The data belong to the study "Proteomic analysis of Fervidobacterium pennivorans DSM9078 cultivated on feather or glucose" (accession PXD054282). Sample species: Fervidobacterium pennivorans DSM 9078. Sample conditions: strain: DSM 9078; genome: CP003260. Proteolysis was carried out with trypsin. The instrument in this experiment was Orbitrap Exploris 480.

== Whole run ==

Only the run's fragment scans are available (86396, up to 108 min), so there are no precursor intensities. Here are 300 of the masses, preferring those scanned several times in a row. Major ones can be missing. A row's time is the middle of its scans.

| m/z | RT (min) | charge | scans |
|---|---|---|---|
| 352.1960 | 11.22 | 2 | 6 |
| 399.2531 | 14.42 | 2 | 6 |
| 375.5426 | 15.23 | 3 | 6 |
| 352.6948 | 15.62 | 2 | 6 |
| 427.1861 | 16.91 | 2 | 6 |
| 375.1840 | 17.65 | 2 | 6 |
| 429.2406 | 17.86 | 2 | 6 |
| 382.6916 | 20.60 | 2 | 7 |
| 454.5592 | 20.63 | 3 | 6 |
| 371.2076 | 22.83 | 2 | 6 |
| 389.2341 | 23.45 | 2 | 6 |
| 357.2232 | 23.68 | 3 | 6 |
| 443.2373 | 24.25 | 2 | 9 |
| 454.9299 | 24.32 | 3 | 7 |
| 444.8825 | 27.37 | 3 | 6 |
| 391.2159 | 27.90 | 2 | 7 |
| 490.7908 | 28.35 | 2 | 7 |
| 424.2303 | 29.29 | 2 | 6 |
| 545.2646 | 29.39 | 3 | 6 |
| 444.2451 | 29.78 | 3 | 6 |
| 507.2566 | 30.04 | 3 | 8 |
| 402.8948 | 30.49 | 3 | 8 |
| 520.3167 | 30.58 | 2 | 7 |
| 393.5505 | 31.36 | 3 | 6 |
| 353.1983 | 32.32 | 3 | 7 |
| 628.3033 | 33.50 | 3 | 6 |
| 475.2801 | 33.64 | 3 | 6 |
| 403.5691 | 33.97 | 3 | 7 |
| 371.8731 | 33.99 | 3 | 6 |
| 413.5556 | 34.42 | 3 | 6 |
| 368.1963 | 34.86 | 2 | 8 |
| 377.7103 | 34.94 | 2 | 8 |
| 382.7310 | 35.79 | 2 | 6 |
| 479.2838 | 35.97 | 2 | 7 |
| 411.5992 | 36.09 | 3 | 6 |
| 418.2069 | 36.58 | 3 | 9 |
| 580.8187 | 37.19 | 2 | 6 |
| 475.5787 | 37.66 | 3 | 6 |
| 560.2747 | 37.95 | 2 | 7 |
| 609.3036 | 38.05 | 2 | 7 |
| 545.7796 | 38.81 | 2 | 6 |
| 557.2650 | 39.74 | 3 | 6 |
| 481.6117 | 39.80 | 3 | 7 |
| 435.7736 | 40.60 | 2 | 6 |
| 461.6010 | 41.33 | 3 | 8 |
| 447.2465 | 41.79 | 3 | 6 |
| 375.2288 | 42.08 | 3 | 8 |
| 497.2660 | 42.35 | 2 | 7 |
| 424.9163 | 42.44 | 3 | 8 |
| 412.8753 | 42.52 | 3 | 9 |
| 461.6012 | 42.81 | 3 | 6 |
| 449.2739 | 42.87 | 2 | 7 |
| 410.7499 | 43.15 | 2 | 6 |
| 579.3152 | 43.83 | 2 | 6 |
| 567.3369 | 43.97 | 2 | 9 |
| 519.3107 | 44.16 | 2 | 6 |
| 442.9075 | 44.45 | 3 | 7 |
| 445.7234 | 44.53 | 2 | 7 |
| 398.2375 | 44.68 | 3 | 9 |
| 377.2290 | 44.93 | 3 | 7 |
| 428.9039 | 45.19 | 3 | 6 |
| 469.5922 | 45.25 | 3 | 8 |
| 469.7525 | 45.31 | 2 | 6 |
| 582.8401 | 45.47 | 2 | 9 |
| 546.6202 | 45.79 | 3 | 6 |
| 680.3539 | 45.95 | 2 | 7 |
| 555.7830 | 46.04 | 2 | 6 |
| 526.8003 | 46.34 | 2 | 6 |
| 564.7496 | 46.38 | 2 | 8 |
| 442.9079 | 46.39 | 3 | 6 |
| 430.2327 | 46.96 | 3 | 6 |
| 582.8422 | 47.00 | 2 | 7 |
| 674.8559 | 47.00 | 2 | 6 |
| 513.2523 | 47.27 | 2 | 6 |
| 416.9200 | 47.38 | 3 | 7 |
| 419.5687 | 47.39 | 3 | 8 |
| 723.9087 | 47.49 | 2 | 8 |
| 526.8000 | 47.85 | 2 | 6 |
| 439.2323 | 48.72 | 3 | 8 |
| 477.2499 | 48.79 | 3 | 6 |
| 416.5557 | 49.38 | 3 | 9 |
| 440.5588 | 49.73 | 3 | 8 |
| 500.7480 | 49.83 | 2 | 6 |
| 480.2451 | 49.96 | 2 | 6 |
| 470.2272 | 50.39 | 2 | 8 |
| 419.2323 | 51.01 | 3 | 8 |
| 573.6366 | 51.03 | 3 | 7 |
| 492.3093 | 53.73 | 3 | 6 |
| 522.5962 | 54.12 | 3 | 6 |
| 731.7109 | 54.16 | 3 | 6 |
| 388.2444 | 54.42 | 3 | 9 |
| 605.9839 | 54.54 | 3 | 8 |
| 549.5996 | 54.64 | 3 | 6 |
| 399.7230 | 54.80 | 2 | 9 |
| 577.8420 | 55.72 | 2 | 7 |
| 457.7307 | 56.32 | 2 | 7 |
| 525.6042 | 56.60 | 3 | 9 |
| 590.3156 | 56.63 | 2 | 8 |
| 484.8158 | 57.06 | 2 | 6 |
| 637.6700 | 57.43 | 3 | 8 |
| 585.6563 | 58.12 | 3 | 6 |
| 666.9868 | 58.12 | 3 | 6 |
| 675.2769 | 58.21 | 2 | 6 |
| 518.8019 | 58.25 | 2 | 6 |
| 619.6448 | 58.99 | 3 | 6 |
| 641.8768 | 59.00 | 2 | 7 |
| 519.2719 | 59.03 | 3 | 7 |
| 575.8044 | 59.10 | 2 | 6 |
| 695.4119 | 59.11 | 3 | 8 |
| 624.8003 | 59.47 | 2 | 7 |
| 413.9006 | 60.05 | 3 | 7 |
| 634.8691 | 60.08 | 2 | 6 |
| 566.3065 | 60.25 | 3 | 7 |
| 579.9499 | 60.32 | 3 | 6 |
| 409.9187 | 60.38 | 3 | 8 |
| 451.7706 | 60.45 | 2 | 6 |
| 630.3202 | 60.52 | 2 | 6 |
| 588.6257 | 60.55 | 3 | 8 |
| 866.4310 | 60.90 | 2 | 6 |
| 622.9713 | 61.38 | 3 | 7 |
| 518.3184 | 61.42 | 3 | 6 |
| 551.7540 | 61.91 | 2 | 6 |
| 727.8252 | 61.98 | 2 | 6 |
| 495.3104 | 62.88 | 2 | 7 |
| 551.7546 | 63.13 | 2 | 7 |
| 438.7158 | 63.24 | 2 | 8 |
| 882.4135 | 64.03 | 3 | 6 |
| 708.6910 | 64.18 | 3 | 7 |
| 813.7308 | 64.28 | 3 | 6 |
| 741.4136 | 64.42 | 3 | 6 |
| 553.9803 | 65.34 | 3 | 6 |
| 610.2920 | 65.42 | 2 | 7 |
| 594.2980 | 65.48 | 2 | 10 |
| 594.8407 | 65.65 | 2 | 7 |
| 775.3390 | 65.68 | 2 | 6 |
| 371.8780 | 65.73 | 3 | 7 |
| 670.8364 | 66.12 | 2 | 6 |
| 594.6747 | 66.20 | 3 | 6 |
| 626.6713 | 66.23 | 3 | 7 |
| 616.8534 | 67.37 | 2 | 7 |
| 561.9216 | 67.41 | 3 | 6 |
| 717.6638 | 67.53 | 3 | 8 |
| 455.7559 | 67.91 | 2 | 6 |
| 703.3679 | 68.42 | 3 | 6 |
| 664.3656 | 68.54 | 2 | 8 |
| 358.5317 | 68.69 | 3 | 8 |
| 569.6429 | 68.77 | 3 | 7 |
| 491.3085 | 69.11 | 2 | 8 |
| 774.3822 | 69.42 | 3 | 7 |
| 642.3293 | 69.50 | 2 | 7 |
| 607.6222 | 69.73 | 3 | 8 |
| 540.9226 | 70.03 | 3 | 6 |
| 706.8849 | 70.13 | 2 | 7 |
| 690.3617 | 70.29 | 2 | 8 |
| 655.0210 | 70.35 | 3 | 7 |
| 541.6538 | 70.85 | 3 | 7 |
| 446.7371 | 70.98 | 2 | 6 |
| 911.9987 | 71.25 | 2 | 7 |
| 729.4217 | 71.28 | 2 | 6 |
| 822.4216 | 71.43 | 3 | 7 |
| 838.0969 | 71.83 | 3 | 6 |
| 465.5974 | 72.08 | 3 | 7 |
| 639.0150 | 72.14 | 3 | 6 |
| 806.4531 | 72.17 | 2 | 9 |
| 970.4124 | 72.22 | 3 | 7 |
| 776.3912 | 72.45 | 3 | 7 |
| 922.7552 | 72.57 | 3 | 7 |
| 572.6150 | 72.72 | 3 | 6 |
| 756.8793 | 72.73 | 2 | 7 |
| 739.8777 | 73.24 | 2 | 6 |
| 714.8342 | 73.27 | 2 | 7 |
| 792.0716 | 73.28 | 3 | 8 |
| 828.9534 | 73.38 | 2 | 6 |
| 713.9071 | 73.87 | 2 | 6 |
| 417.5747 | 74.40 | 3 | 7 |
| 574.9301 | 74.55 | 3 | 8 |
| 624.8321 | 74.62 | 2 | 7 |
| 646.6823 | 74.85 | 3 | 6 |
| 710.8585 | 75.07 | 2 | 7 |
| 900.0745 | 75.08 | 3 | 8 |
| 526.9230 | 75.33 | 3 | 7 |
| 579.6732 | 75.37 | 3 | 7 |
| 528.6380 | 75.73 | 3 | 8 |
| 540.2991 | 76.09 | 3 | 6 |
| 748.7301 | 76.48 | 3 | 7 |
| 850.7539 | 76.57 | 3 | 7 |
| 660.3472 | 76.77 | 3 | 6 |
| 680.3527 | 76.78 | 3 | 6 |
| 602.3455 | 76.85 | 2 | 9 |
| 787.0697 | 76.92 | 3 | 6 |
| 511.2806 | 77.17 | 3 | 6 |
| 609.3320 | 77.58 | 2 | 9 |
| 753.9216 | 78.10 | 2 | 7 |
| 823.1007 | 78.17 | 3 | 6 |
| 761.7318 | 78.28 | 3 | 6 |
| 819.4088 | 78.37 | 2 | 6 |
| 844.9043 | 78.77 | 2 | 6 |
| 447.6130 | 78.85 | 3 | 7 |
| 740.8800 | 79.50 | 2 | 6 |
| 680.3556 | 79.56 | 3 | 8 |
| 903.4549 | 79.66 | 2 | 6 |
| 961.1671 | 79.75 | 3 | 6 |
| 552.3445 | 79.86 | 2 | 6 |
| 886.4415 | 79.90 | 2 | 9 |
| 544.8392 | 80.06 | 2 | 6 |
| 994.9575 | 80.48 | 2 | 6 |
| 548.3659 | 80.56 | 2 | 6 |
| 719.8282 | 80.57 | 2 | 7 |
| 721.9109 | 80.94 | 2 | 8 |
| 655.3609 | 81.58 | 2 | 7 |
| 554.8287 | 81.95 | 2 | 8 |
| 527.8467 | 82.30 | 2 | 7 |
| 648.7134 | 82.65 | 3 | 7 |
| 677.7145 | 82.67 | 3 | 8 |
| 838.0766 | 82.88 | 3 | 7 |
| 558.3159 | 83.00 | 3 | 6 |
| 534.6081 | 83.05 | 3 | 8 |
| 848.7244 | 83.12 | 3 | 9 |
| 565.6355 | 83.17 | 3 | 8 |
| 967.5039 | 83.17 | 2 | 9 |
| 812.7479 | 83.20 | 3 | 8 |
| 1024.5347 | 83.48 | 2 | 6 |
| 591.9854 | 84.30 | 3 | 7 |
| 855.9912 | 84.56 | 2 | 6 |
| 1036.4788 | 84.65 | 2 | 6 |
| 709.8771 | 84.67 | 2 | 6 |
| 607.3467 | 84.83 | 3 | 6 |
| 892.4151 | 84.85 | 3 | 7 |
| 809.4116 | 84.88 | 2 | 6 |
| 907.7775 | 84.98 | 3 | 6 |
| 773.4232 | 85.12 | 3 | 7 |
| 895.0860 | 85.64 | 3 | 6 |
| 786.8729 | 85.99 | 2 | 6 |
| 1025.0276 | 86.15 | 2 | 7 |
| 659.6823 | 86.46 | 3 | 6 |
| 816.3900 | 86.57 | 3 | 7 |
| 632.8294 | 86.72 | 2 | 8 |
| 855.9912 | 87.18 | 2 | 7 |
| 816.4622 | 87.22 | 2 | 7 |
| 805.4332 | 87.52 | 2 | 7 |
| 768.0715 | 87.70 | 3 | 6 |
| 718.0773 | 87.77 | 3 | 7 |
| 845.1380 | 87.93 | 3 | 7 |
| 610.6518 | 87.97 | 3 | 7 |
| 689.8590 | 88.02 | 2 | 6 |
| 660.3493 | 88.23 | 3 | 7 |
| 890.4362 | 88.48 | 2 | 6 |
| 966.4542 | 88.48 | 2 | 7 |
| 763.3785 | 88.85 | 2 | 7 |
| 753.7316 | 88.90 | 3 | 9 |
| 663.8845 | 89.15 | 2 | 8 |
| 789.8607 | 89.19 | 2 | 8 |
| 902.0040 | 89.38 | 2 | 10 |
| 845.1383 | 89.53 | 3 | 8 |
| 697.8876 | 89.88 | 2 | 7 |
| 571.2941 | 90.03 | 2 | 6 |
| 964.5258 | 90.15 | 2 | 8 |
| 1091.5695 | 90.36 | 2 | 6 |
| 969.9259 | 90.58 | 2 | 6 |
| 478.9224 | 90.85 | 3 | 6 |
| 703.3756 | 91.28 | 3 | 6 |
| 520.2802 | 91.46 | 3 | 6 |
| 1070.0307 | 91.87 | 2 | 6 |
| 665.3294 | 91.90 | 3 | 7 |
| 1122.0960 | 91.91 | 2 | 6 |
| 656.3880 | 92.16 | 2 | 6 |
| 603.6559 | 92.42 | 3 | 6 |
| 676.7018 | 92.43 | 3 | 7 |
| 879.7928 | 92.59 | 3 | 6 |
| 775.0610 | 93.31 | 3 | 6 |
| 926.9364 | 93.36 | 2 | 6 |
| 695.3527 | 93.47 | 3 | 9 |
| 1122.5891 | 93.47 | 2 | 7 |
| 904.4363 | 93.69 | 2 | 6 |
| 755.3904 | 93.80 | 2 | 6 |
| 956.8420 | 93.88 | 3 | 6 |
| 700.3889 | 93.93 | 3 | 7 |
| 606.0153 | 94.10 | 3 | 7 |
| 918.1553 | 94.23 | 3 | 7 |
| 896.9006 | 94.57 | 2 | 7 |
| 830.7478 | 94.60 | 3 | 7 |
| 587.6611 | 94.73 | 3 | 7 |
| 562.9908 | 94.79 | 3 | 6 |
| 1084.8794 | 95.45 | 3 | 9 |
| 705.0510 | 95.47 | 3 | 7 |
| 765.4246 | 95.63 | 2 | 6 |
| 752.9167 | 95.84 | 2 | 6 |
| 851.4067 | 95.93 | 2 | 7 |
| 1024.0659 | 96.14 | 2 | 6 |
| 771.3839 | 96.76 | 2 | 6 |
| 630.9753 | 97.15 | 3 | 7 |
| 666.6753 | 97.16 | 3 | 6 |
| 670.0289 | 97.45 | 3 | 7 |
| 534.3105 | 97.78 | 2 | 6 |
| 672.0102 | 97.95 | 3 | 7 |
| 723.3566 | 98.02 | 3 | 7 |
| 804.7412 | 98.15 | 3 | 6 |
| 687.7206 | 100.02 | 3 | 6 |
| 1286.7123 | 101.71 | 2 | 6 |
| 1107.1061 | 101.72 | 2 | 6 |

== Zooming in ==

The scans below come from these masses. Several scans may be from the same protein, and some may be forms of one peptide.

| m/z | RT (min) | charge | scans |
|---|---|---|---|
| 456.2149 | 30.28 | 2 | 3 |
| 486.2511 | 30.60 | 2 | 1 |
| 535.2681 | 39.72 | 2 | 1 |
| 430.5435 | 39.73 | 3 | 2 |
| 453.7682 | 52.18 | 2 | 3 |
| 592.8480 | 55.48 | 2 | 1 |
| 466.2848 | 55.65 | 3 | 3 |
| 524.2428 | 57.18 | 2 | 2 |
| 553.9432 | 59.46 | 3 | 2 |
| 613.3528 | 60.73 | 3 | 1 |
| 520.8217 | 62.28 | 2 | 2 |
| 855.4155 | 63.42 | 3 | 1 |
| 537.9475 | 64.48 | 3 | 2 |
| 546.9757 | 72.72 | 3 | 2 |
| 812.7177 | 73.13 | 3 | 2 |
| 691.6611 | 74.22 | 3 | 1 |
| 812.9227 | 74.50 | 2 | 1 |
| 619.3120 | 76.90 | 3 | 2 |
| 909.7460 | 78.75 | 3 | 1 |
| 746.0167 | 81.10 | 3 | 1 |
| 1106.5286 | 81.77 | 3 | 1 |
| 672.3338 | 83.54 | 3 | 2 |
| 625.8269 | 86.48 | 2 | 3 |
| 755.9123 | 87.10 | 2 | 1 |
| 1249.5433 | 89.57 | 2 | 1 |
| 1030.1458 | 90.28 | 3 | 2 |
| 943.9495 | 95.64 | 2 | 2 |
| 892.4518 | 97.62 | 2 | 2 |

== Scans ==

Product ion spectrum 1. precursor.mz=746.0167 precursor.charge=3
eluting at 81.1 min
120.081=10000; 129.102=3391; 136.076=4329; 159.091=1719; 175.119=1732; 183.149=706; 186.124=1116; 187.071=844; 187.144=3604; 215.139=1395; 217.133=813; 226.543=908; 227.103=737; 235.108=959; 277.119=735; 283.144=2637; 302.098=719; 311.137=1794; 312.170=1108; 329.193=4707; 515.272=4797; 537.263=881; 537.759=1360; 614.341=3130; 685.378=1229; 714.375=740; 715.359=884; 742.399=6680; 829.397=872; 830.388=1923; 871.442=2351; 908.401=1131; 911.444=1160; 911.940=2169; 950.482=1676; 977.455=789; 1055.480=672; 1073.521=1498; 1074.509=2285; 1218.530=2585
Ions assigned:
mz,ion
120.081,imm(F)
136.076,imm(Y)
159.091,imm(W)
175.119,y1
187.071,internal GE
277.119,internal FE
283.144,a2
302.098,internal GED
311.137,b2
312.170,y3-NH3
329.193,y3
515.272,y4
614.341,y5
685.378,y6
742.399,y7
871.442,y8
1218.530,b10
Sequence: YFLKDYSGEDFEGAVWPGR
Conf.: 0.99

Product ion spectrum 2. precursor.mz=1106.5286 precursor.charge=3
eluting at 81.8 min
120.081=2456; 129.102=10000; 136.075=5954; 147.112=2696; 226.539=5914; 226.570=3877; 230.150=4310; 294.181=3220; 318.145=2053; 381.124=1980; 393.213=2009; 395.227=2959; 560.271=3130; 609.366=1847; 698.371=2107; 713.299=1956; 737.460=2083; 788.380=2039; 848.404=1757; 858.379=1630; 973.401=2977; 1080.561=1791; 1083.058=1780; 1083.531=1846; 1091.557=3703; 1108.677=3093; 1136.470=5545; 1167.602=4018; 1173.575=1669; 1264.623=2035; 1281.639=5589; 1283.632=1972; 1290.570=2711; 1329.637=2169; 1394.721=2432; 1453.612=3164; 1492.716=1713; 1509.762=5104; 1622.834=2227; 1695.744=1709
Ions assigned:
mz,ion
120.081,imm(F)
129.102,y1-H2O
136.075,imm(Y)
147.112,y1
230.150,b2
294.181,y2
318.145,internal YPG
381.124,internal YGC(cam)
393.213,b3
395.227,y3
560.271,internal PGYLE
609.366,y5
737.460,y6
858.379,b7
973.401,b8
1080.561,y9
1083.058,y19-NH3^2+
1091.557,y19^2+
1136.470,b9
1167.602,y10
1264.623,y11-NH3
1281.639,y11
1394.721,y12
1453.612,b12
1492.716,y13-NH3
1509.762,y13
1622.834,y14
1695.744,b14
Sequence: TKYGC(cam)FTDYPGYLEIDLNSNNDKTLTFK
Conf.: 0.99

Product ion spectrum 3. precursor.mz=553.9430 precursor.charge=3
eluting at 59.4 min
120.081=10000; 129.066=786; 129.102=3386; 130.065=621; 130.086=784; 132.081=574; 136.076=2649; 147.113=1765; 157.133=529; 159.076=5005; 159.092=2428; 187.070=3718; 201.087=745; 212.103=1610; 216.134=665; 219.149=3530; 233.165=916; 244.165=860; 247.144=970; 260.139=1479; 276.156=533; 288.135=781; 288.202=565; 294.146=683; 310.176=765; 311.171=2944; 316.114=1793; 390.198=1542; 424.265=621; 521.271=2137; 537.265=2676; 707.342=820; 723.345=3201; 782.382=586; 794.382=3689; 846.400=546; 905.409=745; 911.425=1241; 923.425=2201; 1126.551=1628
Ions assigned:
mz,ion
120.081,imm(F)
129.102,y1-H2O
130.086,y1-NH3
136.076,imm(Y)
147.113,y1
159.092,imm(W)
212.103,internal PN
216.134,internal SK
219.149,a2
247.144,b2
260.139,internal TW-CO
288.135,internal TW
310.176,y2
521.271,y4
707.342,y11^2+
782.382,y6
911.425,y7
1126.551,y9
Sequence: VFTWSKENFPNYK
Conf.: 0.99

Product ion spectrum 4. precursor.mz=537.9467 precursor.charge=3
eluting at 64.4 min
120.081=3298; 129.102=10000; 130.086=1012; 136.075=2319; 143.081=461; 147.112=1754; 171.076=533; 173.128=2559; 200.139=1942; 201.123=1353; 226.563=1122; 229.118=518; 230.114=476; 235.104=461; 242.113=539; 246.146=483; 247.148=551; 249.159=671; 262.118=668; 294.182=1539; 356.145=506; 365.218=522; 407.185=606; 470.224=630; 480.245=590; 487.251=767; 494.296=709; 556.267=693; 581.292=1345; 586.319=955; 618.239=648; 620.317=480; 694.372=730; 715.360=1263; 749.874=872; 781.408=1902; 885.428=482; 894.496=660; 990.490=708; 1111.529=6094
Ions assigned:
mz,ion
120.081,imm(F)
129.102,y1-H2O
130.086,y1-NH3
147.112,y1
173.128,a2
201.123,b2
294.182,y2
356.145,internal PEE
494.296,y4
556.267,y9^2+
618.239,internal PEEFD
620.317,y10^2+
749.874,y13^2+
885.428,y7
1111.529,y9
Sequence: ISTAKPEEFDSLFK
Conf.: 0.99
Probable co-eluting peptide: KETQVEISLTDAFK [z=3] - y3 365.218, y4 480.245, b4 487.251, y5 581.292, b5 586.319, y6 694.372, b6 715.360, y7 781.408, y8 894.496

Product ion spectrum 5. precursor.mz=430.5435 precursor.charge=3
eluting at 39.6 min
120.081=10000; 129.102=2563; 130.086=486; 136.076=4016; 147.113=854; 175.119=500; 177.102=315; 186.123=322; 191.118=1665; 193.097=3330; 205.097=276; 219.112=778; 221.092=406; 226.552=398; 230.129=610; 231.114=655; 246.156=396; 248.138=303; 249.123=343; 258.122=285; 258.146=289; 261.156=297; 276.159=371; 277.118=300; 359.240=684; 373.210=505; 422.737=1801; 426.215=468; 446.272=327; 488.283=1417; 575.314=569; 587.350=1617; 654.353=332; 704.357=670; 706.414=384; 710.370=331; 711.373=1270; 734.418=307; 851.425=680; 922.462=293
Ions assigned:
mz,ion
120.081,imm(F)
129.102,y1-H2O
130.086,y1-NH3
136.076,imm(Y)
147.113,y1
186.123,internal GK
191.118,internal FA-CO
193.097,a2
219.112,internal FA
221.092,b2
249.123,internal FE-CO
261.156,y2
277.118,internal FE
426.215,y7^2+
446.272,y4
575.314,y5
704.357,y6
851.425,y7
922.462,y8
Sequence: GYFAFEEGKNK
Conf.: 0.99

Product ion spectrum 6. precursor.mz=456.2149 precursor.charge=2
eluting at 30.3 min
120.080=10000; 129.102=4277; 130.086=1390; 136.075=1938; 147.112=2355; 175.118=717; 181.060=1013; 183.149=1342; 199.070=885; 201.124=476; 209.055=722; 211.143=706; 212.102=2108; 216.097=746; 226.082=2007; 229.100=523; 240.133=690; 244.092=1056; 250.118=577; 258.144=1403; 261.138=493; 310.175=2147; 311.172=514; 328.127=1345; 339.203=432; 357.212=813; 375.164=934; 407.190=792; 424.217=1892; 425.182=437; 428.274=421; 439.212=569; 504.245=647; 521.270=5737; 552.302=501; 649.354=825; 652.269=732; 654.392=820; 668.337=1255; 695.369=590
Against scan 3, this peptide measures about 748.39 Da lighter. The peaks in common include scan 3's y1, y2 and y4.
Ions assigned:
mz,ion
120.080,imm(F)
129.102,y1-H2O
130.086,y1-NH3
136.075,imm(Y)
147.112,y1
212.102,internal PN
216.097,a2
226.082,b2-H2O
244.092,b2
261.138,y4^2+
310.175,y2
375.164,internal PNY
407.190,y3-NH3
424.217,y3
504.245,y4-NH3
521.270,y4
668.337,y5
Sequence: ENFPNYK
Conf.: 0.99

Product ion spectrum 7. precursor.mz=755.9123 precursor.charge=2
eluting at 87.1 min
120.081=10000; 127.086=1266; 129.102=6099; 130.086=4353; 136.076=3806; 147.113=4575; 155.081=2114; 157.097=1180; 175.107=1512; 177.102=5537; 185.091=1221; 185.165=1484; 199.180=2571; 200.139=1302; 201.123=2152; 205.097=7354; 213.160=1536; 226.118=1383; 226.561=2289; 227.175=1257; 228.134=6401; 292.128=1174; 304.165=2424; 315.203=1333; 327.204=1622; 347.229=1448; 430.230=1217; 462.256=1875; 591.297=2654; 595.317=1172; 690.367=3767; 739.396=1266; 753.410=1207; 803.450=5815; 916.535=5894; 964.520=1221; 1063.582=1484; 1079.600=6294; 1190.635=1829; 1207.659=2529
Ions assigned:
mz,ion
120.081,imm(F)
129.102,y1-H2O
130.086,y1-NH3
136.076,imm(Y)
147.113,y1
177.102,a2
185.165,internal IV-CO
199.180,internal II-CO
200.139,internal VQ-CO
201.123,internal SI
205.097,b2
213.160,internal IV
227.175,internal II
228.134,internal VQ
292.128,internal QY
304.165,b3
347.229,y3
462.256,y4
591.297,y5
690.367,y6
803.450,y7
916.535,y8
1079.600,y9
1190.635,y10-NH3
1207.659,y10
Sequence: GFVQYIIVEDSIK
Conf.: 0.99

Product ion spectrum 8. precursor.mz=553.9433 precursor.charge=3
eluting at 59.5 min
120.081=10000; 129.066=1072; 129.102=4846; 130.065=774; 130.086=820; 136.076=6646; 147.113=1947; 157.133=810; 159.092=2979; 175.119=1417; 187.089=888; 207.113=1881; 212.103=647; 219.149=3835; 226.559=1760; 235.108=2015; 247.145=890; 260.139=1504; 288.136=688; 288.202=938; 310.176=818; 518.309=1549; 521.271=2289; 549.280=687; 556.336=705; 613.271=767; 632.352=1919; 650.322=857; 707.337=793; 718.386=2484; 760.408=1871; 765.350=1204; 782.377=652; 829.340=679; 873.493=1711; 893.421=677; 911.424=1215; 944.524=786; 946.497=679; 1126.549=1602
The same precursor as scan 3 and at about the same time. Recurring here: scan 3's b2, y1, y2, y4, y6, y7, y9 and y11^2+.
Ions assigned:
mz,ion
120.081,imm(F)
129.102,y1-H2O
130.086,y1-NH3
136.076,imm(Y)
147.113,y1
159.092,imm(W)
212.103,internal PN
219.149,a2
247.145,b2
260.139,internal TW-CO
288.136,internal TW
310.176,y2
521.271,y4
707.337,y11^2+
765.350,y6-NH3
782.377,y6
893.421,y7-H2O
911.424,y7
1126.549,y9
Sequence: VFTWSKENFPNYK
Conf.: 0.99

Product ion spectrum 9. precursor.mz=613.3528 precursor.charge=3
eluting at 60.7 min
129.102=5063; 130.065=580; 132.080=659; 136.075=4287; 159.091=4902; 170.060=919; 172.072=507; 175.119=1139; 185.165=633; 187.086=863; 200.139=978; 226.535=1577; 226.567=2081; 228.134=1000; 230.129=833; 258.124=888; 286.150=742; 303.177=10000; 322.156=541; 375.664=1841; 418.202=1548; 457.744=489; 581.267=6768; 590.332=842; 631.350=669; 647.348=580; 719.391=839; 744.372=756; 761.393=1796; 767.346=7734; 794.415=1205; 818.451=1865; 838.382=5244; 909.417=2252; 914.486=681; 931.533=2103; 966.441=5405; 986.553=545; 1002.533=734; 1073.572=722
Ions assigned:
mz,ion
129.102,y1-H2O
136.075,imm(Y)
200.139,b2
631.350,b6
719.391,y6
794.415,b7
818.451,y7
931.533,y8
Sequence: AKGFVQYIIVEDSIKK
Conf.: 0.90
Probable co-eluting peptide: YKNLAGNLGAAWYDQR [z=3] - y1 175.119, y2 303.177, y3 418.202, y4 581.267, b6 647.348, b7 761.393, y5 767.346, y6 838.382, y7 909.417, y8 966.441, b10 1002.533, b11 1073.572

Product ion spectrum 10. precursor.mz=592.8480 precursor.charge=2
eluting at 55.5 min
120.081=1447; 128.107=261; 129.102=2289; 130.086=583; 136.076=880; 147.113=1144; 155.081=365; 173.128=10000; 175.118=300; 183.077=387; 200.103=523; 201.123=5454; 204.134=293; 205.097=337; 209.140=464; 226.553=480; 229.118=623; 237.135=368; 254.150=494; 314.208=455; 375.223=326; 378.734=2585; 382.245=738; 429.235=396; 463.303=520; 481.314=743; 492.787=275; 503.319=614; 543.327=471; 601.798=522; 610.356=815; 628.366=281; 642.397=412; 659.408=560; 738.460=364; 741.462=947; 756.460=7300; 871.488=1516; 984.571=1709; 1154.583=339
Ions assigned:
mz,ion
129.102,y1-H2O
130.086,y1-NH3
147.113,y1
155.081,internal PG
173.128,a2
201.123,b2
229.118,internal LD
254.150,internal PGV
314.208,b3
375.223,y3
378.734,y7^2+
382.245,internal PGVK
429.235,b4
481.314,internal PGVKV
492.787,y9^2+
503.319,y4
610.356,internal PGVKVE
659.408,y6
756.460,y7
871.488,y8
984.571,y9
Sequence: SILDPGVKVEK
Conf.: 0.99

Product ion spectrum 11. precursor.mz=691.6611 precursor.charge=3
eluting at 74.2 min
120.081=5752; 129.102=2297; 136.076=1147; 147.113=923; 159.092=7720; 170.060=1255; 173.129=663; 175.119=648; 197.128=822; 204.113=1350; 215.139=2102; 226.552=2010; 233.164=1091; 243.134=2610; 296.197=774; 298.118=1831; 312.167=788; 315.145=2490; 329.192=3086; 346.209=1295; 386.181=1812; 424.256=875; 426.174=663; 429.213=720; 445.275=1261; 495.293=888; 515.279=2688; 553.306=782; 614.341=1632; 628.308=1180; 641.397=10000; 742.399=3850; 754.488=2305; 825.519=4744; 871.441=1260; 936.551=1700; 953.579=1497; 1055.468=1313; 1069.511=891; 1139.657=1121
Against scan 1, this peptide measures about 163.07 Da lighter. Recurring here: scan 1's y1, y3, y5, y7 and y8. Shifted by that mass: that scan's b10 to 1055.468 (b9 here).
Ions assigned:
mz,ion
120.081,imm(F)
136.076,imm(Y)
159.092,imm(W)
175.119,y1
233.164,a2
312.167,y3-NH3
329.192,y3
614.341,y5
742.399,y7
871.441,y8
1055.468,b9
Sequence: FLKDYSGEDFEGAVWPGR
Conf.: 0.90

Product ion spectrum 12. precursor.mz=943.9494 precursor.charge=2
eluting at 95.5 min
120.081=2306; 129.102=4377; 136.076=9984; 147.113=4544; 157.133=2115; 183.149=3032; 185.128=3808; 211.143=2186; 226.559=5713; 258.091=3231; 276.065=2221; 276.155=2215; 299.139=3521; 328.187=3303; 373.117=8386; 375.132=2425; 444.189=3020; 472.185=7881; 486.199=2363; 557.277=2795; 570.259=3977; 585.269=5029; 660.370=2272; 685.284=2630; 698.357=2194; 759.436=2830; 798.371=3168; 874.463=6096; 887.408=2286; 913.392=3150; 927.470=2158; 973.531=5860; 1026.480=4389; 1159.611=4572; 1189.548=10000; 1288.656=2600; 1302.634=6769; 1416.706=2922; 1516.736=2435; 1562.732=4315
Ions assigned:
mz,ion
129.102,y1-H2O
136.076,imm(Y)
147.113,y1
183.149,a2
211.143,b2
258.091,internal PC(cam)
276.065,internal C(cam)D
276.155,y2
328.187,internal DVI
373.117,internal PC(cam)D
375.132,internal C(cam)DV
472.185,internal PC(cam)DV
486.199,b4
557.277,a5
570.259,y4
585.269,b5
685.284,y5
698.357,b6
798.371,y6
887.408,y14^2+
913.392,y7
1026.480,y8
1189.548,y9
1302.634,y10
1516.736,y12
Sequence: IPC(cam)DVIYLDIDYMEK
Conf.: 0.99
Probable co-eluting peptide: YYGGC(cam)EWVDVAETLAR [z=2] - y6 660.370, y7 759.436, y8 874.463, y9 973.531, y10 1159.611, y11 1288.656, y14 1562.732

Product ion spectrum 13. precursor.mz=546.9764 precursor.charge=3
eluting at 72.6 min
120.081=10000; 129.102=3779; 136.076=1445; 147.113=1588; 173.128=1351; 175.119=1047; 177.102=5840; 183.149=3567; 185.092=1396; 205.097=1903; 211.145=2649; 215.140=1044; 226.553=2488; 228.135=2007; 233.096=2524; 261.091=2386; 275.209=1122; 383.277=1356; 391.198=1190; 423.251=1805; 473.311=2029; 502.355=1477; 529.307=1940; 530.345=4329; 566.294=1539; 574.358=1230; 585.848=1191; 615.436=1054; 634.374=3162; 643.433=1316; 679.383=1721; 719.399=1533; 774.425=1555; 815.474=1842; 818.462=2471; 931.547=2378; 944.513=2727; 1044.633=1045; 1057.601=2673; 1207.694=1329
Relative to scan 7, the neutral mass is about 128.10 Da heavier. The peaks in common include scan 7's b2 and y1. Shifted by that mass: that scan's y5 to 719.399 (y6 here), y6 to 818.462 (y7 here), y7 to 931.547 (y8 here), y8 to 1044.633 (y9 here), y9 to 1207.694 (y10 here).
Ions assigned:
mz,ion
120.081,imm(F)
129.102,y1-H2O
136.076,imm(Y)
147.113,y1
177.102,a2
205.097,b2
275.209,y2
391.198,internal VQY
719.399,y6
818.462,y7
931.547,y8
1044.633,y9
1207.694,y10
Sequence: GFVQYIIVEDSIKK
Conf.: 0.99

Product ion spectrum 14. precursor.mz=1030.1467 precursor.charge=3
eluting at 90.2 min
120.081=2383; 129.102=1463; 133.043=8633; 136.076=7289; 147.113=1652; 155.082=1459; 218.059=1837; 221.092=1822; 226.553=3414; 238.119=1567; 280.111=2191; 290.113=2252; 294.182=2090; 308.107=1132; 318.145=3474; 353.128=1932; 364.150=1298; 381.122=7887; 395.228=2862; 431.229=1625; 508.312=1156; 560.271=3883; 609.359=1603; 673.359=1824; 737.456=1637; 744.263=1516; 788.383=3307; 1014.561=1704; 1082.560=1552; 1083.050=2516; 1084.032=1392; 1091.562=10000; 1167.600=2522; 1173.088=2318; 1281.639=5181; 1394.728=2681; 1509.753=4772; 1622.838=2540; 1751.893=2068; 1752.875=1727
Against scan 2, the neutral mass is about 229.15 Da lighter. Recurring here: that scan's y5, y6, y10, y11, y12, y13, y14 and y19^2+. Moved by the same mass: scan 2's b8 to 744.263 (b6 here).
Ions assigned:
mz,ion
120.081,imm(F)
129.102,y1-H2O
133.043,imm(C(cam))
136.076,imm(Y)
147.113,y1
155.082,internal PG
218.059,internal GC(cam)
221.092,b2
280.111,internal C(cam)F-CO
294.182,y2
308.107,internal C(cam)F
318.145,internal YPG
353.128,a3
364.150,internal FTD
381.122,b3
395.228,y3
431.229,internal PGYL
508.312,y4
560.271,internal PGYLE
609.359,y5
673.359,internal PGYLEI
737.456,y6
744.263,b6
1083.050,y19-NH3^2+
1091.562,y19^2+
1167.600,y10
1173.088,y20^2+
1281.639,y11
1394.728,y12
1509.753,y13
1622.838,y14
1751.893,y15
Sequence: YGC(cam)FTDYPGYLEIDLNSNNDKTLTFK
Conf.: 0.99

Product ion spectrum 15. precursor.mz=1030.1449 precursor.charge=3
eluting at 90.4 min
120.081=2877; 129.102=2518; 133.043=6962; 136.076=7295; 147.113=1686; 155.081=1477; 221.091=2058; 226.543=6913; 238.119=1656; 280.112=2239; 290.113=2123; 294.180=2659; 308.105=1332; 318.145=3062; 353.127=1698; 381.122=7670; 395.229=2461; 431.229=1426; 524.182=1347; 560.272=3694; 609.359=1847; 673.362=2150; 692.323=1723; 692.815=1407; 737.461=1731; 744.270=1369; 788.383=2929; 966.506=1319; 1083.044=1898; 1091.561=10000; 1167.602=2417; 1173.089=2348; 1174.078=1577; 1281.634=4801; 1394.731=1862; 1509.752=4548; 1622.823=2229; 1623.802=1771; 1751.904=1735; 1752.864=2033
The same precursor as scan 14 and at about the same time. Shared peaks include scan 14's y10, y11, y12, y13, y14, y15, y19^2+ and y20^2+.
Ions assigned:
mz,ion
120.081,imm(F)
129.102,y1-H2O
133.043,imm(C(cam))
136.076,imm(Y)
147.113,y1
155.081,internal PG
221.091,b2
280.112,internal C(cam)F-CO
294.180,y2
308.105,internal C(cam)F
318.145,internal YPG
353.127,a3
381.122,b3
395.229,y3
431.229,internal PGYL
524.182,internal C(cam)FTD
560.272,internal PGYLE
609.359,y5
737.461,y6
744.270,b6
1083.044,y19-NH3^2+
1091.561,y19^2+
1167.602,y10
1173.089,y20^2+
1281.634,y11
1394.731,y12
1509.752,y13
1622.823,y14
1751.904,y15
Sequence: YGC(cam)FTDYPGYLEIDLNSNNDKTLTFK
Conf.: 0.99

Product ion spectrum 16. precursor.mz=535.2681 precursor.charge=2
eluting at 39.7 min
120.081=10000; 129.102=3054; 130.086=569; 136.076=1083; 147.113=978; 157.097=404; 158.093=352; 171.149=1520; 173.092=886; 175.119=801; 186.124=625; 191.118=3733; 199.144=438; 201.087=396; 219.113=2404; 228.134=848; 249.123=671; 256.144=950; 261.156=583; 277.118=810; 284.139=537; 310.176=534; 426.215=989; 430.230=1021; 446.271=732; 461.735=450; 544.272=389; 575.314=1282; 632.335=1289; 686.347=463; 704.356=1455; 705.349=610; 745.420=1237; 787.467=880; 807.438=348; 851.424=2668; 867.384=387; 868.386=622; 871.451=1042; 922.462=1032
Relative to scan 5, the neutral mass is about 220.09 Da lighter. Recurring here: that scan's y1, y2, y4, y5, y6, y7, y7^2+ and y8.
Ions assigned:
mz,ion
120.081,imm(F)
129.102,y1-H2O
130.086,y1-NH3
147.113,y1
186.124,internal GK
191.118,a2
219.113,b2
249.123,internal FE-CO
261.156,y2
277.118,internal FE
426.215,y7^2+
446.271,y4
461.735,y8^2+
575.314,y5
686.347,y6-H2O
704.356,y6
851.424,y7
922.462,y8
Sequence: FAFEEGKNK
Conf.: 0.99

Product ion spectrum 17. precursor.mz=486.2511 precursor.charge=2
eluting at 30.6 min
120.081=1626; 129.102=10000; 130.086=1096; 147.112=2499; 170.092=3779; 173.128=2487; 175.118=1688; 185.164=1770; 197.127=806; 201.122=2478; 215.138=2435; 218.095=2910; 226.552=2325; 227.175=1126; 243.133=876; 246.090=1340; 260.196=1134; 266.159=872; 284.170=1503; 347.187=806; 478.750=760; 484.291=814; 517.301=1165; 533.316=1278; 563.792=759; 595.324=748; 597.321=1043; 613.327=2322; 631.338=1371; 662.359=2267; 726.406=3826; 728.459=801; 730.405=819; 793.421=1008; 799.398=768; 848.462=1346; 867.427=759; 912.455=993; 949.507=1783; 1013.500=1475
Ions assigned:
mz,ion
129.102,y1-H2O
130.086,y1-NH3
147.112,y1
218.095,a2
246.090,b2
266.159,y2-H2O
284.170,y2
484.291,y4
595.324,y5-H2O
613.327,y5
726.406,y6
Sequence: NMLESLHK
Conf.: 0.99

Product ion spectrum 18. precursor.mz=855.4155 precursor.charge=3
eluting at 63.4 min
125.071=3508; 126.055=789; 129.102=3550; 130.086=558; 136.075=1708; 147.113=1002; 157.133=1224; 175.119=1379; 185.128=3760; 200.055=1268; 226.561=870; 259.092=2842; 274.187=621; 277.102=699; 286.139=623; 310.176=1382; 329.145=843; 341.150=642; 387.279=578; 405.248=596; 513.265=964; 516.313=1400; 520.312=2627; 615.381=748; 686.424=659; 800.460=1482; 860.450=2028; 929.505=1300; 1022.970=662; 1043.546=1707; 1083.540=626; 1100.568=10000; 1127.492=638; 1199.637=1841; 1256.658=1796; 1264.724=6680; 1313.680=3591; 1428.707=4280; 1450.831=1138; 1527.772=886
Ions assigned:
mz,ion
129.102,y1-H2O
130.086,y1-NH3
136.075,imm(Y)
147.113,y1
310.176,y2
405.248,b3
520.312,y4
860.450,y8
1022.970,b17^2+
Sequence: KYIFWNTDNFTHHPGADPLYK
Conf.: 0.90

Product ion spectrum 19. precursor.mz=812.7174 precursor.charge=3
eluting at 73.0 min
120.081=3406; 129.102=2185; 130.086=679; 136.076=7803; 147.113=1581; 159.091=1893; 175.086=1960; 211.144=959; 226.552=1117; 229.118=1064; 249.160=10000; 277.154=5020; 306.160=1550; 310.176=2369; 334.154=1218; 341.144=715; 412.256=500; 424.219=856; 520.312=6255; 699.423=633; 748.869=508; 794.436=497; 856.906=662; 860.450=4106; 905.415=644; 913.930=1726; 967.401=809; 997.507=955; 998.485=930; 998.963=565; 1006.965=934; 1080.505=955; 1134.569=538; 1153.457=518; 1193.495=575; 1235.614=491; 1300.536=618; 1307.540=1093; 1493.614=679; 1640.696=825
Compared with scan 18, the neutral mass is about 128.09 Da lighter. Shared peaks include that scan's y1, y2, y4 and y8. Moved by the same mass: that scan's b3 to 277.154 (b2 here).
Ions assigned:
mz,ion
120.081,imm(F)
129.102,y1-H2O
130.086,y1-NH3
136.076,imm(Y)
147.113,y1
159.091,imm(W)
211.144,internal PL
249.160,a2
277.154,b2
306.160,internal FW-CO
310.176,y2
334.154,internal FW
341.144,internal PGAD
424.219,b3
520.312,y4
748.869,y13^2+
856.906,y15^2+
860.450,y8
905.415,y16-NH3^2+
913.930,y16^2+
997.507,y9
1006.965,y17^2+
1080.505,y18^2+
1134.569,y10
1235.614,y11
Sequence: YIFWNTDNFTHHPGADPLYK
Conf.: 0.99

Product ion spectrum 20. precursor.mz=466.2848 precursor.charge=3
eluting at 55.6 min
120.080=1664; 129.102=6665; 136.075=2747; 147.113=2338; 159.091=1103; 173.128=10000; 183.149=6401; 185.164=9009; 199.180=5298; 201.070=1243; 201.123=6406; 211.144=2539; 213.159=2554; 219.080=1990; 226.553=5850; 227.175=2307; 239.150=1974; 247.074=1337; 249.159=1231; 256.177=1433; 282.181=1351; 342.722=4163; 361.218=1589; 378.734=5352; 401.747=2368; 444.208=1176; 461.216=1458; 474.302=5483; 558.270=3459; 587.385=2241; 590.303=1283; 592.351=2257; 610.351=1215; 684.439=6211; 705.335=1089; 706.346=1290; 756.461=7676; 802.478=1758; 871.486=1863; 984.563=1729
Against scan 10, the neutral mass is about 212.15 Da heavier. Recurring here: scan 10's y1, y7, y7^2+, y8 and y9.
Ions assigned:
mz,ion
129.102,y1-H2O
147.113,y1
185.164,a2
213.159,b2
282.181,b3-H2O
378.734,y7^2+
610.351,internal PGVKVE
756.461,y7
871.486,y8
984.563,y9
Sequence: IVSILDPGVKVEK
Conf.: 0.90
Probable co-eluting peptide: MDPILSVR [z=2] - b2 247.074, y3 361.218, y4 474.302, y5 587.385, y6 684.439

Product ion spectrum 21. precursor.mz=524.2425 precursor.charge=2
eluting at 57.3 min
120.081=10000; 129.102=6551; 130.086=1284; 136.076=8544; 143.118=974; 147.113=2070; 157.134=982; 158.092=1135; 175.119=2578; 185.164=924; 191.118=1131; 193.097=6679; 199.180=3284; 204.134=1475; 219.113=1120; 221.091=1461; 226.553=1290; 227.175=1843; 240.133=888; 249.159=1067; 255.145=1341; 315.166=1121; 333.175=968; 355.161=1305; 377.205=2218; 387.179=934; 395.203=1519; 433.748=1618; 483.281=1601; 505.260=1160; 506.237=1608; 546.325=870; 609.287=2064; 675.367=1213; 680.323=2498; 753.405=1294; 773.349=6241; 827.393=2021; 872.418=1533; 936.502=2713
Compared with scan 5, this peptide measures about 242.14 Da lighter. The peaks in common include scan 5's b2 and y1. Moved by the same mass: that scan's y4 to 204.134 (y2 here), y5 to 333.175 (y3 here), y7 to 609.287 (y5 here), y8 to 680.323 (y6 here).
Ions assigned:
mz,ion
120.081,imm(F)
129.102,y1-H2O
130.086,y1-NH3
136.076,imm(Y)
147.113,y1
191.118,internal FA-CO
193.097,a2
204.134,y2
219.113,internal FA
221.091,b2
315.166,y3-H2O
333.175,y3
609.287,y5
680.323,y6
827.393,y7
Sequence: GYFAFEEGK
Conf.: 0.99

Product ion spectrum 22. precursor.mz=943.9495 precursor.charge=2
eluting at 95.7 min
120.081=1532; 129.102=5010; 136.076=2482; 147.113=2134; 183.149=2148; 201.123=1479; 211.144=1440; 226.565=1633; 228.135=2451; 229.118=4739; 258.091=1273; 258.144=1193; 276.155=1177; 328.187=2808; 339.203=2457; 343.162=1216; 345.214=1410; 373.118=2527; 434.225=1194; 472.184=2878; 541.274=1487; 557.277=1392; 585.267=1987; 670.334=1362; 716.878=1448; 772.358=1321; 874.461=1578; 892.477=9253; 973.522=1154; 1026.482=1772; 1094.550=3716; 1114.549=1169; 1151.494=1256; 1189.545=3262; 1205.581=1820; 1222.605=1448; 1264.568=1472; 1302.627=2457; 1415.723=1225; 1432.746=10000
The same precursor as scan 12 and at about the same time. Recurring here: scan 12's b2, b5, y1, y2, y8, y9 and y10.
Ions assigned:
mz,ion
129.102,y1-H2O
136.076,imm(Y)
147.113,y1
183.149,a2
211.144,b2
258.144,y2-H2O
276.155,y2
328.187,internal DVI
373.118,internal PC(cam)D
472.184,internal PC(cam)DV
557.277,a5
585.267,b5
1026.482,y8
1189.545,y9
1302.627,y10
Sequence: IPC(cam)DVIYLDIDYMEK
Conf.: 0.90

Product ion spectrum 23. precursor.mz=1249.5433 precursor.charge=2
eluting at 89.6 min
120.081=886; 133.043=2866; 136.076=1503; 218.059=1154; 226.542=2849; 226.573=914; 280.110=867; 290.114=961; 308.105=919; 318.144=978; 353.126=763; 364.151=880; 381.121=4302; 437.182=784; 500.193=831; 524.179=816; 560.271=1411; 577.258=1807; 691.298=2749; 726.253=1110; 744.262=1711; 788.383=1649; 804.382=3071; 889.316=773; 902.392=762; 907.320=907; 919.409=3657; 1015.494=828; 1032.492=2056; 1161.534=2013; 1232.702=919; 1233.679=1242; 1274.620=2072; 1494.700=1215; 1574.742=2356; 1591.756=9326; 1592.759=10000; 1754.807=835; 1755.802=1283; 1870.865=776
Compared with scan 15, this peptide measures about 590.34 Da lighter. Recurring here: that scan's b3 and b6. Moved by the same mass: that scan's y10 to 577.258 (y5 here), y11 to 691.298 (y6 here), y12 to 804.382 (y7 here), y13 to 919.409 (y8 here), y14 to 1032.492 (y9 here).
Ions assigned:
mz,ion
120.081,imm(F)
133.043,imm(C(cam))
136.076,imm(Y)
218.059,internal GC(cam)
280.110,internal C(cam)F-CO
308.105,internal C(cam)F
318.144,internal YPG
353.126,a3
364.151,internal FTD
381.121,b3
524.179,internal C(cam)FTD
560.271,internal PGYLE
577.258,y5
691.298,y6
726.253,b6-H2O
744.262,b6
804.382,y7
889.316,b7-H2O
907.320,b7
919.409,y8
1032.492,y9
1161.534,y10
1274.620,y11
1494.700,y13
1591.756,y14
1592.759,y14 M+1
1754.807,y15
1755.802,y15 M+1
Sequence: YGC(cam)FTDYPGYLEIDLNSNNDK
Conf.: 0.99

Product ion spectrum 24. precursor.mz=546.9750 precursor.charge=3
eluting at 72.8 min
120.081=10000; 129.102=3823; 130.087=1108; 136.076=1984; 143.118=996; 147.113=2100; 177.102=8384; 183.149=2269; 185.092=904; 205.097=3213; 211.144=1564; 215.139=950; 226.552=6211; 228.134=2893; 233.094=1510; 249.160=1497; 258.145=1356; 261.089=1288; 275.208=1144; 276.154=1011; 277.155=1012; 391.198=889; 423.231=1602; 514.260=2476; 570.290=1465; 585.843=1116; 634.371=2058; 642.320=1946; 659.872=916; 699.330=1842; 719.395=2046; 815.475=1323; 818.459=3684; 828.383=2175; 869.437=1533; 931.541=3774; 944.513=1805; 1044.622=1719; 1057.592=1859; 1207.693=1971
The same precursor as scan 13 and at about the same time. The peaks in common include scan 13's b2, y1, y2, y6, y7, y8, y9 and y10.
Ions assigned:
mz,ion
120.081,imm(F)
129.102,y1-H2O
130.087,y1-NH3
136.076,imm(Y)
147.113,y1
177.102,a2
205.097,b2
228.134,internal VQ
249.160,internal YI-CO
275.208,y2
277.155,internal YI
391.198,internal VQY
659.872,y11-NH3^2+
719.395,y6
818.459,y7
931.541,y8
1044.622,y9
1207.693,y10
Sequence: GFVQYIIVEDSIKK
Conf.: 0.99
Probable co-eluting peptide: DRIEQEGLEFFEK [z=3] - y2 276.154, b4 514.260, y4 570.290, b5 642.320, y5 699.330, b7 828.383, y7 869.437

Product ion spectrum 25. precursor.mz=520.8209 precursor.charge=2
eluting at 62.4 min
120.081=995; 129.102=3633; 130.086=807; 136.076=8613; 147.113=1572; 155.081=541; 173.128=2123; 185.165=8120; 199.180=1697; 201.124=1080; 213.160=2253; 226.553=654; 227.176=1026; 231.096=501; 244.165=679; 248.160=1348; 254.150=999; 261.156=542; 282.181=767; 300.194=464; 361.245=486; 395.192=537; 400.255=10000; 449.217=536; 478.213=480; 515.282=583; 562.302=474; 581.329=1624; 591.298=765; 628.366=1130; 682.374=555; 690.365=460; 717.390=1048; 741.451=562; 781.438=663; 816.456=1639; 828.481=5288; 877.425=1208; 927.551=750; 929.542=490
Compared with scan 20, the neutral mass is about 356.21 Da lighter. Recurring here: scan 20's b2 and y1. Shifted by that mass: that scan's y7 to 400.255 (y4 here), y8 to 515.282 (y5 here), y9 to 628.366 (y6 here).
Ions assigned:
mz,ion
129.102,y1-H2O
130.086,y1-NH3
147.113,y1
155.081,internal PG
173.128,internal SI-CO
185.165,a2
199.180,internal IL-CO
201.124,internal SI
213.160,b2
227.176,internal IL
254.150,internal PGV
282.181,b3-H2O
300.194,b3
400.255,y4
515.282,y5
628.366,y6
741.451,y7
828.481,y8
927.551,y9
Sequence: IVSILDPGVK
Conf.: 0.99

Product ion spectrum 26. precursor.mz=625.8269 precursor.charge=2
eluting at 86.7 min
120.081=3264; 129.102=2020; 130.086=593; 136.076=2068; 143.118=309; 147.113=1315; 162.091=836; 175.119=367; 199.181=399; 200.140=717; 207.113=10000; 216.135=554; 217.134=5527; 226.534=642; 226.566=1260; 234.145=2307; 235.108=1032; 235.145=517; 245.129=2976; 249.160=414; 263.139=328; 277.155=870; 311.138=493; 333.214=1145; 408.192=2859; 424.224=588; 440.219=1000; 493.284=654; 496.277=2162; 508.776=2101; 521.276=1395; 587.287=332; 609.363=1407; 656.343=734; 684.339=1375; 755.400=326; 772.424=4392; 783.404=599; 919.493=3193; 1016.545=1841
Ions assigned:
mz,ion
120.081,imm(F)
129.102,y1-H2O
130.086,y1-NH3
136.076,imm(Y)
147.113,y1
207.113,a2
216.135,y2-H2O
217.134,internal FP-CO
234.145,y2
235.108,b2
235.145,internal YV-CO
245.129,internal FP
249.160,internal YI-CO
263.139,internal YV
277.155,internal YI
311.138,internal FY
333.214,y3
408.192,internal PFY
424.224,internal FYI
440.219,internal YIY
496.277,y4
508.776,y8^2+
521.276,internal PFYI
587.287,internal FYIY
609.363,y5
684.339,internal PFYIY
755.400,y6-NH3
772.424,y6
783.404,internal PFYIYV
919.493,y7
1016.545,y8
Sequence: SFPFYIYVSK
Conf.: 0.99

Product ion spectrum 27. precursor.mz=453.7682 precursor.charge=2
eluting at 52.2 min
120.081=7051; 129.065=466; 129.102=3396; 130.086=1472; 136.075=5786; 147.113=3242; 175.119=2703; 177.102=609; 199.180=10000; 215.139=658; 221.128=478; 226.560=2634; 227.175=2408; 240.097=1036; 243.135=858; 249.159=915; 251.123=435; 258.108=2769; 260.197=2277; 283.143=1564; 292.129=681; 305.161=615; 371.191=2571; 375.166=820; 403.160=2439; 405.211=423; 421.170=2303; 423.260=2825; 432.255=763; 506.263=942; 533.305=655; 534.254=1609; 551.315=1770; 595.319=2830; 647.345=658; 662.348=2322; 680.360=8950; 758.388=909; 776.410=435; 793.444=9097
Ions assigned:
mz,ion
129.102,y1-H2O
130.086,y1-NH3
136.075,imm(Y)
147.113,y1
199.180,a2
215.139,internal LE-CO
227.175,b2
240.097,internal EQ-H2O
243.135,internal LE
258.108,internal EQ
260.197,y2
292.129,internal QY
371.191,internal LEQ
403.160,internal EQY-H2O
405.211,internal QYL
421.170,internal EQY
423.260,y3
533.305,y4-H2O
534.254,internal LEQY
551.315,y4
647.345,b5
662.348,y5-H2O
680.360,y5
793.444,y6
Sequence: ILEQYLK
Conf.: 0.99

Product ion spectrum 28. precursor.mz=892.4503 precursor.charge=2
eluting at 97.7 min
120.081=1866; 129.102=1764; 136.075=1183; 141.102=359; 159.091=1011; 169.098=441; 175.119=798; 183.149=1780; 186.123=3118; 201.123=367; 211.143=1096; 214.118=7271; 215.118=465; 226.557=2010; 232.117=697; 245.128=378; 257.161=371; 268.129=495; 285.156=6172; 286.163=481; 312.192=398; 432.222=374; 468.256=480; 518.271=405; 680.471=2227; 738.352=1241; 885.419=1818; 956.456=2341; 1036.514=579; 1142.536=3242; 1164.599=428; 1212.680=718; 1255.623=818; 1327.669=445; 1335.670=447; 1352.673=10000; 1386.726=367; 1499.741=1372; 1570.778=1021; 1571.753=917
Ions assigned:
mz,ion
120.081,imm(F)
136.075,imm(Y)
159.091,imm(W)
175.119,y1
183.149,internal PI-CO
186.123,a2
211.143,internal PI
214.118,b2
245.128,internal FP
257.161,a3
268.129,b3-NH3
285.156,b3
432.222,b4
468.256,internal PIWA
518.271,y4
738.352,y6
885.419,y7
956.456,y8
1142.536,y9
1255.623,y10
1352.673,y11
1499.741,y12
1570.778,y13
Sequence: NVAFPIWAFGYQQSR
Conf.: 0.99

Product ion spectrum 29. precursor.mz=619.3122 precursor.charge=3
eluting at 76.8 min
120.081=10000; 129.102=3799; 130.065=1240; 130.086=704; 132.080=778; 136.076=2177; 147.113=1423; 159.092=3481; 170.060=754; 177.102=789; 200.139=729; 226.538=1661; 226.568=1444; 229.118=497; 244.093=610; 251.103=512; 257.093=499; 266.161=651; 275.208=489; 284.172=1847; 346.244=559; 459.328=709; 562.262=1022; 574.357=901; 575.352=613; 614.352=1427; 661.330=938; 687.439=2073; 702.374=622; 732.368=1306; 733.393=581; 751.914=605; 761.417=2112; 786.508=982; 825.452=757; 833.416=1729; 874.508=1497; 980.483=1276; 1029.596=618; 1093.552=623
Ions assigned:
mz,ion
120.081,imm(F)
129.102,y1-H2O
130.086,y1-NH3
136.076,imm(Y)
147.113,y1
159.092,imm(W)
200.139,internal AK
229.118,internal EV
244.093,internal NE
251.103,internal SY
275.208,y2
346.244,y3
459.328,y4
574.357,y5
687.439,y6
786.508,y7
1029.596,y9
Sequence: WSYFNENEVLDIAKK
Conf.: 0.99
Probable co-eluting peptide: KIADSVFLFTAVYDHK [z=3] - y2 284.172, y4 562.262, b6 614.352, y5 661.330, y6 732.368, b7 761.417, y7 833.416, b8 874.508, y8 980.483

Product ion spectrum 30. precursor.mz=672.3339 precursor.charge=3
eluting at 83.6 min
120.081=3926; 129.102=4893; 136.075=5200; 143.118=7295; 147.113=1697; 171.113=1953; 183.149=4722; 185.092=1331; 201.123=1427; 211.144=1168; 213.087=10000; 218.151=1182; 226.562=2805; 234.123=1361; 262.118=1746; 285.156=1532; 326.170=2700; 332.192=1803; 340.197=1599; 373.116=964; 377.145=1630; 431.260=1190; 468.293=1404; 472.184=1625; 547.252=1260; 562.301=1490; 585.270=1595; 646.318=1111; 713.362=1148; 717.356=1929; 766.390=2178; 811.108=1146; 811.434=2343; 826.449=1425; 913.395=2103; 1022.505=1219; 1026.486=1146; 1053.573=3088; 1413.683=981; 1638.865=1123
Compared with scan 22, this peptide measures about 128.10 Da heavier. Recurring here: scan 22's y1 and y8. Moved by the same mass: that scan's b5 to 713.362 (b6 here).
Ions assigned:
mz,ion
129.102,y1-H2O
136.075,imm(Y)
147.113,y1
713.362,b6
826.449,b7
913.395,y7
1026.486,y8
Sequence: KIPC(cam)DVIYLDIDYMEK
Conf.: 0.90

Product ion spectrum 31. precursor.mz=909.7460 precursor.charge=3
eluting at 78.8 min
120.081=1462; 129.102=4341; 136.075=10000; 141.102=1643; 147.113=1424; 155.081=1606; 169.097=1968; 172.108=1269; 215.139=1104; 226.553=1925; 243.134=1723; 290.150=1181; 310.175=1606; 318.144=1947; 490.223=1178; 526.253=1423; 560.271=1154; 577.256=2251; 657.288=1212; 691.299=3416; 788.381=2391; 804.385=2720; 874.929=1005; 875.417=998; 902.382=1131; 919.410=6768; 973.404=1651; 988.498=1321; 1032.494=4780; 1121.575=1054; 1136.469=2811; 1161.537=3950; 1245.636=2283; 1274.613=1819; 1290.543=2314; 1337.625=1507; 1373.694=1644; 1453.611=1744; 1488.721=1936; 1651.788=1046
Against scan 23, the neutral mass is about 229.14 Da heavier. Recurring here: scan 23's y5, y6, y7, y8, y9, y10 and y11. Shifted by that mass: scan 23's b6 to 973.404 (b8 here), b7 to 1136.469 (b9 here).
Ions assigned:
mz,ion
120.081,imm(F)
129.102,y1-H2O
136.075,imm(Y)
147.113,y1
155.081,internal PG
215.139,internal LE-CO
243.134,internal LE
318.144,internal YPG
490.223,y4
560.271,internal PGYLE
577.256,y5
691.299,y6
804.385,y7
902.382,y8-NH3
919.410,y8
973.404,b8
1032.494,y9
1136.469,b9
1161.537,y10
1274.613,y11
1290.543,b11
1453.611,b12
Sequence: TKYGC(cam)FTDYPGYLEIDLNSNNDK
Conf.: 0.99
Probable co-eluting peptide: APYDGAGSLTVYVTDYK [z=2] - b2 169.097, y2 310.175, y4 526.253, y6 788.381, y8 988.498, y11 1245.636, y13 1373.694, y14 1488.721, y15 1651.788

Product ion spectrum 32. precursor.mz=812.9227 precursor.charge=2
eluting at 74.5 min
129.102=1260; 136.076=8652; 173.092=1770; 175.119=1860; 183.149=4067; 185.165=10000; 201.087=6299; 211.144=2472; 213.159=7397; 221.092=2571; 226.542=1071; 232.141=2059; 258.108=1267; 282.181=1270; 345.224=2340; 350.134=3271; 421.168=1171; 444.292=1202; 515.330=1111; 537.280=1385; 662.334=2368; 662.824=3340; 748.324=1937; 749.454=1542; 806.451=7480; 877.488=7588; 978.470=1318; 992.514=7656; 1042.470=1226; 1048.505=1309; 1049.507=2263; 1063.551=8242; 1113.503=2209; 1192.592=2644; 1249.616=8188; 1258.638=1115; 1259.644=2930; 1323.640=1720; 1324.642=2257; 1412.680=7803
Ions assigned:
mz,ion
136.076,imm(Y)
173.092,internal EA-CO
175.119,y1
185.165,a2
201.087,internal EA
213.159,b2
221.092,internal YG
232.141,y2
258.108,internal GEA
345.224,y3
350.134,internal YGE
421.168,internal YGEA
444.292,y4
515.330,y5
806.451,y8
877.488,y9
992.514,y10
1063.551,y11
1192.592,y12
1249.616,y13
1412.680,y14
Sequence: IVYGEADAGSFAVLGR
Conf.: 0.99

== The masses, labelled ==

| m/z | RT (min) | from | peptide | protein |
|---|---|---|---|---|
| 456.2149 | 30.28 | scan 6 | ENFPNYK | Family 31 glycosyl hydrolase, alpha-glucosidase (H9UED9) |
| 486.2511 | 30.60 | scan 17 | NMLESLHK | Family 31 glycosyl hydrolase, alpha-glucosidase (H9UED9) |
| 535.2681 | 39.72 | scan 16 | FAFEEGKNK | Family 31 glycosyl hydrolase, alpha-glucosidase (H9UED9) |
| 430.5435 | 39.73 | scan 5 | GYFAFEEGKNK | Family 31 glycosyl hydrolase, alpha-glucosidase (H9UED9) |
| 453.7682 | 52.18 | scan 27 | ILEQYLK | Family 31 glycosyl hydrolase, alpha-glucosidase (H9UED9) |
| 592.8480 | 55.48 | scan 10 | SILDPGVKVEK | Family 31 glycosyl hydrolase, alpha-glucosidase (H9UED9) |
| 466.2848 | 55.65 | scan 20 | IVSILDPGVKVEK | Family 31 glycosyl hydrolase, alpha-glucosidase (H9UED9) |
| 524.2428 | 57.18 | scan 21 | GYFAFEEGK | Family 31 glycosyl hydrolase, alpha-glucosidase (H9UED9) |
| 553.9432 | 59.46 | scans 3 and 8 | VFTWSKENFPNYK | Family 31 glycosyl hydrolase, alpha-glucosidase (H9UED9) |
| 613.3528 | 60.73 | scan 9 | AKGFVQYIIVEDSIKK | Family 31 glycosyl hydrolase, alpha-glucosidase (H9UED9) |
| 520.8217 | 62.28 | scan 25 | IVSILDPGVK | Family 31 glycosyl hydrolase, alpha-glucosidase (H9UED9) |
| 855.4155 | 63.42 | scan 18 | KYIFWNTDNFTHHPGADPLYK | Family 31 glycosyl hydrolase, alpha-glucosidase (H9UED9) |
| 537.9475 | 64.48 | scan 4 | ISTAKPEEFDSLFK | Family 31 glycosyl hydrolase, alpha-glucosidase (H9UED9) |
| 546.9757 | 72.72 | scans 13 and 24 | GFVQYIIVEDSIKK | Family 31 glycosyl hydrolase, alpha-glucosidase (H9UED9) |
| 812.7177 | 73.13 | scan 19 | YIFWNTDNFTHHPGADPLYK | Family 31 glycosyl hydrolase, alpha-glucosidase (H9UED9) |
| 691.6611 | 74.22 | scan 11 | FLKDYSGEDFEGAVWPGR | Family 31 glycosyl hydrolase, alpha-glucosidase (H9UED9) |
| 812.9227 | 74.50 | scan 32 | IVYGEADAGSFAVLGR | Family 31 glycosyl hydrolase, alpha-glucosidase (H9UED9) |
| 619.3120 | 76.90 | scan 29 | WSYFNENEVLDIAKK | Family 31 glycosyl hydrolase, alpha-glucosidase (H9UED9) |
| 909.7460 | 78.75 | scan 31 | TKYGC(cam)FTDYPGYLEIDLNSNNDK | Family 31 glycosyl hydrolase, alpha-glucosidase (H9UED9) |
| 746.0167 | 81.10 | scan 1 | YFLKDYSGEDFEGAVWPGR | Family 31 glycosyl hydrolase, alpha-glucosidase (H9UED9) |
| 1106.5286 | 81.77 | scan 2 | TKYGC(cam)FTDYPGYLEIDLNSNNDKTLTFK | Family 31 glycosyl hydrolase, alpha-glucosidase (H9UED9) |
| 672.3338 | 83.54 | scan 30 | KIPC(cam)DVIYLDIDYMEK | Family 31 glycosyl hydrolase, alpha-glucosidase (H9UED9) |
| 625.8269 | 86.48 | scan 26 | SFPFYIYVSK | Family 31 glycosyl hydrolase, alpha-glucosidase (H9UED9) |
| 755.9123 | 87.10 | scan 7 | GFVQYIIVEDSIK | Family 31 glycosyl hydrolase, alpha-glucosidase (H9UED9) |
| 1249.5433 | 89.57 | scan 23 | YGC(cam)FTDYPGYLEIDLNSNNDK | Family 31 glycosyl hydrolase, alpha-glucosidase (H9UED9) |
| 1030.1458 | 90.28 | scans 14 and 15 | YGC(cam)FTDYPGYLEIDLNSNNDKTLTFK | Family 31 glycosyl hydrolase, alpha-glucosidase (H9UED9) |
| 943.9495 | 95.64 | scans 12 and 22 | IPC(cam)DVIYLDIDYMEK | Family 31 glycosyl hydrolase, alpha-glucosidase (H9UED9) |
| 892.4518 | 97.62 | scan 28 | NVAFPIWAFGYQQSR | Family 31 glycosyl hydrolase, alpha-glucosidase (H9UED9) |

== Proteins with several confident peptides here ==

- Scans 1, 2, 3, 4, 5, 6, 7, 8, 9, 10, 11, 12, 13, 14, 15, 16, 17, 18, 19, 20, 21, 22, 23, 24, 25, 26, 27, 28, 29, 30, 31 and 32: 28 peptides of Family 31 glycosyl hydrolase, alpha-glucosidase (Ferpe_1831, H9UED9). These scans cover residues 5-20, 25-38, 81-111, 115-142, 145-167, 172-201, 206-221, 224-244 and 249-291 of its 722 residues.